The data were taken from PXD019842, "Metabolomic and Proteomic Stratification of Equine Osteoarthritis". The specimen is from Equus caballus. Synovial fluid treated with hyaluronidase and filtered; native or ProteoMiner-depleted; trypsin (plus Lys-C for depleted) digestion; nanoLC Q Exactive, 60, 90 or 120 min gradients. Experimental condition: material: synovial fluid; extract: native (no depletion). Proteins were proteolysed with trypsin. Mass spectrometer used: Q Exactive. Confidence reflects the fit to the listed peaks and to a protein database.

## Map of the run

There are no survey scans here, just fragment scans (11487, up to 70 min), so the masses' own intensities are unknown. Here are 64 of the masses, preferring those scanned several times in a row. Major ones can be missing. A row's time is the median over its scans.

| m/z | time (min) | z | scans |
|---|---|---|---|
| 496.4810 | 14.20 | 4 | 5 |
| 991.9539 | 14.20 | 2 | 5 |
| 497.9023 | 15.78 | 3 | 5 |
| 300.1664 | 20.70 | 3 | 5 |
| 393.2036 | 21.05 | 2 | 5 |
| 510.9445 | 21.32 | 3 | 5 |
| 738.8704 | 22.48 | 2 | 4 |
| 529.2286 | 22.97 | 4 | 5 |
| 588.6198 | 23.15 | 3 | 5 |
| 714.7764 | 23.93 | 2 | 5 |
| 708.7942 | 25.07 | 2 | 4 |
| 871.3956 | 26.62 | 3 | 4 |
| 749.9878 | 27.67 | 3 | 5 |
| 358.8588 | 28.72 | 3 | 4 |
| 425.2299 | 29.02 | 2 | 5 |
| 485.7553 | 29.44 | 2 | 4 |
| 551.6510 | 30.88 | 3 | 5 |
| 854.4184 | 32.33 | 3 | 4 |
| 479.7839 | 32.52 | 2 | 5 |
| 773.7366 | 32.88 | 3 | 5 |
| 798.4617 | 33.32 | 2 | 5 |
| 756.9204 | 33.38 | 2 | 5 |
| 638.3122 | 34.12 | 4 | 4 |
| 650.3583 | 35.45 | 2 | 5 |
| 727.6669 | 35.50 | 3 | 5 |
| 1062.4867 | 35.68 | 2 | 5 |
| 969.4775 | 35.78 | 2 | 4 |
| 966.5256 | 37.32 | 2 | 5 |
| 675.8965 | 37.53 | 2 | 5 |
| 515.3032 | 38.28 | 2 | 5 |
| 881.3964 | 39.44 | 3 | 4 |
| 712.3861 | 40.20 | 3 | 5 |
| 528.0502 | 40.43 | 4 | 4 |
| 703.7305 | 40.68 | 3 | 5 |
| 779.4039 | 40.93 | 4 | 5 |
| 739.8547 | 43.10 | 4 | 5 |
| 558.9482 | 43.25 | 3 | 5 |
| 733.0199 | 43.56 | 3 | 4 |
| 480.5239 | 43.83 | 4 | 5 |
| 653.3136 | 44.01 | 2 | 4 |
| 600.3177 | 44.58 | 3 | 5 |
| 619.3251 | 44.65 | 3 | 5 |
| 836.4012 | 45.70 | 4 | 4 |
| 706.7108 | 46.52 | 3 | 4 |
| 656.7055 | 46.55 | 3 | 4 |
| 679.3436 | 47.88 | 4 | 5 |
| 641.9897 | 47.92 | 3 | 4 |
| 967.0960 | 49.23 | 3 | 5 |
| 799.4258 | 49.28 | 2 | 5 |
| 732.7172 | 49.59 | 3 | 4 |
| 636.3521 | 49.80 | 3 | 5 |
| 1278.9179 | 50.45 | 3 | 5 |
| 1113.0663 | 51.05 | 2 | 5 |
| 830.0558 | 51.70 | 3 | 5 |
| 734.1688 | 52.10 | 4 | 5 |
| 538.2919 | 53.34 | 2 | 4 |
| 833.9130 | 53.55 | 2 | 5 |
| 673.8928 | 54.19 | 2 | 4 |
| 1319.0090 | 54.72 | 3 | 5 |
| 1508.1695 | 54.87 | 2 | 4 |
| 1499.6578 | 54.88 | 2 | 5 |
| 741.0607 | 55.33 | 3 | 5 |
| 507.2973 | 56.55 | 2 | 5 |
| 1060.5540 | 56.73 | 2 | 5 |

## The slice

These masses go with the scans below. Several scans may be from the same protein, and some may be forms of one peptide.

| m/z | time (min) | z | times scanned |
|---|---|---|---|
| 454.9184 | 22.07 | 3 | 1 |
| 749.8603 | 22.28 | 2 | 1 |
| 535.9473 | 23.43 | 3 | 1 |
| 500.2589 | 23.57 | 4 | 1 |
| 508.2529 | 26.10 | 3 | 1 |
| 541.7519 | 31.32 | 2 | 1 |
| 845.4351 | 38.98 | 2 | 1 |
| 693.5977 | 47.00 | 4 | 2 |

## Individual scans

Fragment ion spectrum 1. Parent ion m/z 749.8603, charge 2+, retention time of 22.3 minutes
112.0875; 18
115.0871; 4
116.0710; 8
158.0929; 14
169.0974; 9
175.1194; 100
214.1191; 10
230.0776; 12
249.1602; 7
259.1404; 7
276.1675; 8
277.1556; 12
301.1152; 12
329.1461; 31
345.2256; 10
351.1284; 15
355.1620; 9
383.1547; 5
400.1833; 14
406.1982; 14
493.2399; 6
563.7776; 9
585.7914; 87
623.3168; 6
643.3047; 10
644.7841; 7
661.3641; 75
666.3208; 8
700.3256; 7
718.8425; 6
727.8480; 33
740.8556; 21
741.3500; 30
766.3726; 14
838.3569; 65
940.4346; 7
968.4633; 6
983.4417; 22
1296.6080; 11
Fragment ions: [(112.0875, "imm(R-NH3)"), (158.0929, "y1-NH3"), (175.1194, "y1"), (214.1191, "b2"), (230.0776, "int. ND"), (259.1404, "y2-NH3"), (276.1675, "y2"), (301.1152, "int. NDA"), (329.1461, "b3"), (383.1547, "b4-NH3"), (400.1833, "b4"), (585.7914, "y11^2"), (643.3047, "y12^2"), (661.3641, "y6"), (700.3256, "y13^2"), (740.8556, "precursor-H2O^2"), (741.3500, "precursor-NH3^2"), (838.3569, "b8"), (983.4417, "y9-NH3")]
Candidate: VNDAVTTDGVQTTR plus a sodium ion in place of a proton (+21.982 Da), site not determined
Est. probability: 0.90
Protein: Immmunoglobulin lambda light chain variable region (IGL, A0A0A1E6K4)

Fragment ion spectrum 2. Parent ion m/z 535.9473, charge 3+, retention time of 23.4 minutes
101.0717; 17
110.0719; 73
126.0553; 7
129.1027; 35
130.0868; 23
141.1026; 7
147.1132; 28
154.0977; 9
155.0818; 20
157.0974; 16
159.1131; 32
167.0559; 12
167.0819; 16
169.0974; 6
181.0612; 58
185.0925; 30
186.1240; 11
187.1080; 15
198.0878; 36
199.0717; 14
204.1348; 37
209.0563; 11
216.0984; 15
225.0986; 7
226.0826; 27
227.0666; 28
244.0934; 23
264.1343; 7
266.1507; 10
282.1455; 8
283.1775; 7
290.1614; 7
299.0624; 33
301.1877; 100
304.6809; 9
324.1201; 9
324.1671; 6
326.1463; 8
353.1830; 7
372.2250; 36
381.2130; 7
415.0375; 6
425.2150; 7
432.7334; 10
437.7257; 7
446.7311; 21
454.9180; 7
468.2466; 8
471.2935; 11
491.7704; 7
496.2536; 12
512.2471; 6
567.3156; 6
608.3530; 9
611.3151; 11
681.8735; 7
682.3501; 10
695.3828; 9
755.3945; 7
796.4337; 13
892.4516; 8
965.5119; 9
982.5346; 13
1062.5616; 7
Fragment ions: [(101.0717, "a1"), (110.0719, "imm(H)"), (129.1027, "y1-H2O"), (130.0868, "y1-NH3"), (141.1026, "int. AP-CO"), (147.1132, "y1"), (155.0818, "int. PG"), (157.0974, "int. PS-CO"), (167.0819, "int. PS-H2O"), (169.0974, "int. AP"), (185.0925, "int. PS"), (186.1240, "y2-H2O"), (187.1080, "y2-NH3"), (204.1348, "y2"), (216.0984, "a2"), (225.0986, "int. SH"), (226.0826, "b2-H2O"), (227.0666, "b2-NH3"), (244.0934, "b2"), (264.1343, "int. PPS-H2O"), (282.1455, "int. PPS"), (283.1775, "y3-H2O"), (301.1877, "y3"), (304.6809, "y6^2"), (324.1201, "b3-NH3"), (324.1671, "int. SHV"), (326.1463, "int. TSH"), (372.2250, "y4"), (381.2130, "int. PPSV"), (425.2150, "int. VTSH"), (454.9180, "y14^3"), (468.2466, "int. PPSVS"), (471.2935, "y5"), (491.7704, "y10^2"), (567.3156, "int. PPSVSV"), (608.3530, "y6"), (681.8735, "y14^2"), (695.3828, "y7"), (796.4337, "y8"), (965.5119, "y10-NH3"), (982.5346, "y10")]
Candidate: QDPPSVSVTSHVAPGK
Est. probability: 0.99
Protein: Zinc-alpha-2-glycoprotein (AZGP1, A0A3Q2I8Y6)

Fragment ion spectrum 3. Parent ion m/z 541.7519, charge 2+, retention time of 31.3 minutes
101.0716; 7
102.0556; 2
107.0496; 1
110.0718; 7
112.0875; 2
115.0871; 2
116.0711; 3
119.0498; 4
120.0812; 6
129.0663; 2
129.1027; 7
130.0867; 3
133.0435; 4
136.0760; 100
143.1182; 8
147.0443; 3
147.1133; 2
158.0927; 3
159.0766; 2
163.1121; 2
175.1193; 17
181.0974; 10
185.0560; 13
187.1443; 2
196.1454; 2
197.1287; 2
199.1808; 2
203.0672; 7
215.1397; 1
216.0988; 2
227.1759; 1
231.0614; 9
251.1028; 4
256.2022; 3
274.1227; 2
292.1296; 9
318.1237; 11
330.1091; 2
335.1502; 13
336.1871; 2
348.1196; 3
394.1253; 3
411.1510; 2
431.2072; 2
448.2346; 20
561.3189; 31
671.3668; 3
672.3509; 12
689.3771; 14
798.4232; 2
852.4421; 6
Fragment ions: [(101.0716, "imm(Q)"), (112.0875, "imm(R-NH3)"), (133.0435, "imm(C(cam))"), (136.0760, "imm(Y)"), (158.0927, "y1-NH3"), (175.1193, "y1"), (199.1808, "int. LL-CO"), (203.0672, "a2"), (227.1759, "int. LL"), (231.0614, "b2"), (274.1227, "int. LC(+57.02)"), (292.1296, "int. YQ"), (318.1237, "y2-NH3"), (335.1502, "y2"), (394.1253, "b3"), (431.2072, "y3-NH3"), (448.2346, "y3"), (561.3189, "y4"), (672.3509, "y5-NH3"), (689.3771, "y5"), (852.4421, "y6")]
Candidate: DDYQLLC(+57.02)R
Est. probability: 0.99
Protein: Transferrin (TF, F6PKE1)

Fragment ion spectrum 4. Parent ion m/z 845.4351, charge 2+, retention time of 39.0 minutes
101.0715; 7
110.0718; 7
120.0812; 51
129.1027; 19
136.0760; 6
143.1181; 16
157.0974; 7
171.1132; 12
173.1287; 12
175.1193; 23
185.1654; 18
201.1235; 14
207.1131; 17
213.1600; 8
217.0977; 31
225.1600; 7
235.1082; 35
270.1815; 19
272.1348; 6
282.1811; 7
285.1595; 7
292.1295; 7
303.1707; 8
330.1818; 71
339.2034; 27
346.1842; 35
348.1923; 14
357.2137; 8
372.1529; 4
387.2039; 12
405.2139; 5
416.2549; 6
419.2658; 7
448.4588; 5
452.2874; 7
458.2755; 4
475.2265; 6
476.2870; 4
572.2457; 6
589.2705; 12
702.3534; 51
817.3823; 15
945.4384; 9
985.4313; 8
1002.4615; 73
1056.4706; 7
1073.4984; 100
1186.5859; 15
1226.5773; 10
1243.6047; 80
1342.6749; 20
Fragment ions: [(101.0715, "imm(Q)"), (120.0812, "imm(F)"), (129.1027, "int. VG-CO"), (143.1181, "int. GI-CO"), (157.0974, "int. VG"), (171.1132, "int. GI"), (173.1287, "int. SL-CO"), (175.1193, "y1"), (185.1654, "int. LV-CO"), (201.1235, "int. SL"), (207.1131, "a2"), (213.1600, "int. LV"), (217.0977, "b2-H2O"), (235.1082, "b2"), (270.1815, "int. LVG"), (272.1348, "y2-NH3"), (330.1818, "b3-H2O"), (346.1842, "y3"), (348.1923, "b3"), (357.2137, "int. SLVG"), (372.1529, "int. AGQD"), (475.2265, "y4"), (572.2457, "y5-NH3"), (589.2705, "y5"), (702.3534, "y6"), (817.3823, "y7"), (945.4384, "y8"), (985.4313, "y9-NH3"), (1002.4615, "y9"), (1056.4706, "y10-NH3"), (1073.4984, "y10"), (1186.5859, "y11"), (1226.5773, "y12-NH3"), (1243.6047, "y12"), (1342.6749, "y13")]
Candidate: FSLVGIAGQDLNEGNR
Est. probability: 0.99
Protein: Lymphocyte cytosolic protein 1 (LCP1, A0A5F5Q0H5)

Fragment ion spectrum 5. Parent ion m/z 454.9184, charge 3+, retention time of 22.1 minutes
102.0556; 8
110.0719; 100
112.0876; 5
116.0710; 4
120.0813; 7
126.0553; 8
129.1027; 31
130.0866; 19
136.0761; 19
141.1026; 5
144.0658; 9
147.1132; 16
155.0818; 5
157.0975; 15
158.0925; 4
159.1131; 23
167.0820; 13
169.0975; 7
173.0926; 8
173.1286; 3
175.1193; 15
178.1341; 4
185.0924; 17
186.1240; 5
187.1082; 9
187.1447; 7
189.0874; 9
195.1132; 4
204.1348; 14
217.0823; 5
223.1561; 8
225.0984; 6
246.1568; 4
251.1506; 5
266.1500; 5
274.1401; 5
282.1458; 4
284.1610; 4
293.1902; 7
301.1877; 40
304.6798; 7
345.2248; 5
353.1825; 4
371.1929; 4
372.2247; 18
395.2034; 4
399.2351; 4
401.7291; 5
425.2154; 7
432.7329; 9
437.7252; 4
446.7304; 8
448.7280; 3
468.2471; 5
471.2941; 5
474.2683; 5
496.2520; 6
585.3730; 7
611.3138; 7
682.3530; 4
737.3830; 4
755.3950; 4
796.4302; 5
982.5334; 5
Relative to scan 2, this peptide measures about 243.09 Da lighter. Shared peaks include that scan's y1, y2, y3, y4, y5, y6^2, y8 and y10.
Fragment ions: [(110.0719, "imm(H)"), (129.1027, "y1-H2O"), (130.0866, "y1-NH3"), (141.1026, "int. AP-CO"), (147.1132, "y1"), (155.0818, "int. PG"), (157.0975, "int. PS-CO"), (167.0820, "int. PS-H2O"), (169.0975, "int. AP"), (185.0924, "int. PS"), (186.1240, "y2-H2O"), (187.1082, "y2-NH3"), (189.0874, "int. TS"), (195.1132, "b2"), (204.1348, "y2"), (225.0984, "int. SH"), (274.1401, "int. SVS"), (282.1458, "b3"), (284.1610, "y3-NH3"), (301.1877, "y3"), (304.6798, "y6^2"), (371.1929, "int. PSVS"), (372.2247, "y4"), (395.2034, "int. SHVA"), (425.2154, "int. VTSH"), (437.7252, "b9-H2O^2"), (446.7304, "b9^2"), (468.2471, "b5"), (471.2941, "y5"), (737.3830, "b8-H2O"), (755.3950, "b8"), (796.4302, "y8"), (982.5334, "y10")]
Candidate: PPSVSVTSHVAPGK
Est. probability: 0.99
Protein: Zinc-alpha-2-glycoprotein (AZGP1, A0A3Q2I8Y6)

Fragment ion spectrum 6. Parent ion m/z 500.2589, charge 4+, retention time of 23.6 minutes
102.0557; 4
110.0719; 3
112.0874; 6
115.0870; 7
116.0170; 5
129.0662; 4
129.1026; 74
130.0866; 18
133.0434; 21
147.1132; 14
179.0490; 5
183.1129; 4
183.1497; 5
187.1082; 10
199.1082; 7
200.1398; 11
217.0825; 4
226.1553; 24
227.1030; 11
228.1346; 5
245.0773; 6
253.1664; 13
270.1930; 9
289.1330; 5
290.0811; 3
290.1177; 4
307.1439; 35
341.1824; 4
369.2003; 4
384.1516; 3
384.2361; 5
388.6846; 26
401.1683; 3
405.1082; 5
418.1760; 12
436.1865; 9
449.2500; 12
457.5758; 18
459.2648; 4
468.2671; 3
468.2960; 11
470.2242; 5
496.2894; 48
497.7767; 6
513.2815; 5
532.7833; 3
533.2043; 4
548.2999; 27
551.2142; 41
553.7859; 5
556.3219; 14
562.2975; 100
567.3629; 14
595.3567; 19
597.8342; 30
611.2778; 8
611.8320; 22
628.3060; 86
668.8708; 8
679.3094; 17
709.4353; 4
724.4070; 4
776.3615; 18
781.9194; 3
Fragment ions: [(102.0557, "imm(E)"), (112.0874, "imm(R-NH3)"), (129.1026, "y1-H2O"), (130.0866, "y1-NH3"), (133.0434, "imm(C(cam))"), (147.1132, "y1"), (199.1082, "int. PE-CO"), (200.1398, "a2"), (217.0825, "int. ED-CO"), (226.1553, "int. PK"), (227.1030, "int. PE"), (228.1346, "b2"), (245.0773, "int. ED"), (270.1930, "int. LR"), (289.1330, "y2-H2O"), (290.0811, "int. EC(+57.02)"), (290.1177, "y2-NH3"), (307.1439, "y2"), (341.1824, "int. PKD"), (384.2361, "b3"), (388.6846, "y6^2"), (405.1082, "int. DEC(+57.02)"), (418.1760, "y3-H2O"), (436.1865, "y3"), (449.2500, "b7^2"), (457.5758, "y11^3"), (470.2242, "int. PKDE"), (496.2894, "int. IRPE"), (497.7767, "b8^2"), (513.2815, "b4"), (533.2043, "y4-H2O"), (551.2142, "y4"), (553.7859, "b9-NH3^2"), (562.2975, "b9^2"), (611.2778, "b5-NH3"), (611.8320, "b10^2"), (628.3060, "b5"), (679.3094, "y5"), (724.4070, "b12^2"), (776.3615, "y6"), (781.9194, "b13^2")]
Candidate: NLREDIRPEVPKDEC(+57.02)K
Est. probability: 0.99
Protein: Serotransferrin (TF, P27425)

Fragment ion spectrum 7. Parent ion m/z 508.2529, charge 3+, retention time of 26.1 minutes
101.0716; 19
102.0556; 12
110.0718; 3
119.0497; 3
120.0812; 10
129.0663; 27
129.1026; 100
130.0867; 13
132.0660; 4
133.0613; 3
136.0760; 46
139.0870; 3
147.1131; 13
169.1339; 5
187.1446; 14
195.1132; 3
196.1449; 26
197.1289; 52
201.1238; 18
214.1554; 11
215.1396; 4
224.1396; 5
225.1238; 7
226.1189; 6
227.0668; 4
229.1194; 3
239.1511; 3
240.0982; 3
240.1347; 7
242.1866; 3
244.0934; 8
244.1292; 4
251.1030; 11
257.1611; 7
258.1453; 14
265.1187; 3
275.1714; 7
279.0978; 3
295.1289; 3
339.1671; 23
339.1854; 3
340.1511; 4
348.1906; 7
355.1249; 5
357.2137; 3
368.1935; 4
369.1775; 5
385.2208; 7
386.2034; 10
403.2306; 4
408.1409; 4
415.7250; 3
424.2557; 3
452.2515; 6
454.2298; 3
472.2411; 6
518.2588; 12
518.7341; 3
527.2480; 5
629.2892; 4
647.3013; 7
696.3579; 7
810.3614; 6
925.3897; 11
Fragment ions: [(101.0716, "a1"), (102.0556, "imm(E)"), (129.1026, "y1-H2O"), (130.0867, "y1-NH3"), (136.0760, "imm(Y)"), (147.1131, "y1"), (214.1554, "a2"), (224.1396, "b2-H2O"), (225.1238, "b2-NH3"), (257.1611, "y2-H2O"), (258.1453, "y2-NH3"), (275.1714, "y2"), (339.1671, "b3-H2O"), (340.1511, "b3-NH3"), (348.1906, "b6-H2O^2"), (357.2137, "int. DLK"), (385.2208, "y3-H2O"), (386.2034, "y3-NH3"), (403.2306, "y3"), (408.1409, "int. DYE"), (452.2515, "b4-H2O"), (472.2411, "int. DLKD"), (518.2588, "y4"), (518.7341, "y8-NH3^2"), (527.2480, "y8^2"), (629.2892, "y5-H2O"), (647.3013, "y5"), (696.3579, "b6-NH3"), (810.3614, "y6"), (925.3897, "y7")]
Candidate: QIDLKDYEDQQK
Est. probability: 0.99
Protein: Fibrinogen alpha chain (FGA, A0A3Q2HTG2)

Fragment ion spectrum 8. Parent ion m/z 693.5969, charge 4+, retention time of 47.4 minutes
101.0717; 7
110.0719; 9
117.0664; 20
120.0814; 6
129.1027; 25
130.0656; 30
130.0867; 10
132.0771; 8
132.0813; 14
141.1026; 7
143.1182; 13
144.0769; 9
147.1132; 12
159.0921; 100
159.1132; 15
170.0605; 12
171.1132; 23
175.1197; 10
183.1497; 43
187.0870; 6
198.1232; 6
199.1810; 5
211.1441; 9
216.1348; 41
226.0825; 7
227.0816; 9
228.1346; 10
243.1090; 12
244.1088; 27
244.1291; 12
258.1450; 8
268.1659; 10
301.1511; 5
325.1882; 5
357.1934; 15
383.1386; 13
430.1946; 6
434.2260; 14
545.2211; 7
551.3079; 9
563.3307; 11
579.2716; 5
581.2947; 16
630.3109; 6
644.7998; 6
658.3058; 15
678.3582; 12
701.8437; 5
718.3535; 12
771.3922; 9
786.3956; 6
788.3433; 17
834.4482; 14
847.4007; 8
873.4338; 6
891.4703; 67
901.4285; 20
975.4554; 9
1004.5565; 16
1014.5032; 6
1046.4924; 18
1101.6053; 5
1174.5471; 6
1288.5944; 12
Fragment ions: [(101.0717, "imm(Q)"), (110.0719, "imm(H)"), (117.0664, "a1"), (120.0814, "imm(F)"), (129.1027, "y1-H2O"), (130.0867, "y1-NH3"), (143.1182, "int. GL-CO"), (147.1132, "y1"), (159.0921, "imm(W)"), (171.1132, "int. GL"), (216.1348, "a2"), (228.1346, "int. LN"), (243.1090, "int. NQ"), (244.1088, "int. WG"), (244.1291, "b2"), (258.1450, "y2-H2O"), (301.1511, "int. DGK"), (357.1934, "int. IWG"), (430.1946, "int. DGKE"), (434.2260, "y4"), (579.2716, "y10-NH3^2"), (581.2947, "y5"), (644.7998, "y11^2"), (718.3535, "y6"), (786.3956, "y14^2"), (788.3433, "b7"), (847.4007, "y7"), (873.4338, "a8"), (901.4285, "b8"), (975.4554, "y8"), (1014.5032, "b9"), (1046.4924, "y9"), (1174.5471, "y10"), (1288.5944, "y11")]
Candidate: (+57.02)-SVDGKEDLIWGLLNQAQEHFGTEK
Est. probability: 0.70
Protein: Serotransferrin (TF, P27425), if the peptide is right

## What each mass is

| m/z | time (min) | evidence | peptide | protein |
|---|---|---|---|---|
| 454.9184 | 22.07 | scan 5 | PPSVSVTSHVAPGK | AZGP1 |
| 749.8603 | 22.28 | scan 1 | VNDAVTTDGVQTTR plus a sodium ion in place of a proton (+21.982 Da), site not determined | IGL |
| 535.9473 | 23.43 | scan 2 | QDPPSVSVTSHVAPGK | AZGP1 |
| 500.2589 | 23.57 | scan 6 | NLREDIRPEVPKDEC(+57.02)K | TF |
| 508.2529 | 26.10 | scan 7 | QIDLKDYEDQQK | FGA |
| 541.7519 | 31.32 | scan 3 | DDYQLLC(+57.02)R | Transferrin (F6PKE1) |
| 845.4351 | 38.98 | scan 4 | FSLVGIAGQDLNEGNR | LCP1 |
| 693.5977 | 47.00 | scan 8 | (+57.02)-SVDGKEDLIWGLLNQAQEHFGTEK (uncertain) | TF, if the peptide is right |

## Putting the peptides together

- Scans 2 and 5: 2 peptides of Zinc-alpha-2-glycoprotein (AZGP1, A0A3Q2I8Y6). These scans cover residues 229-244 of its 337 residues.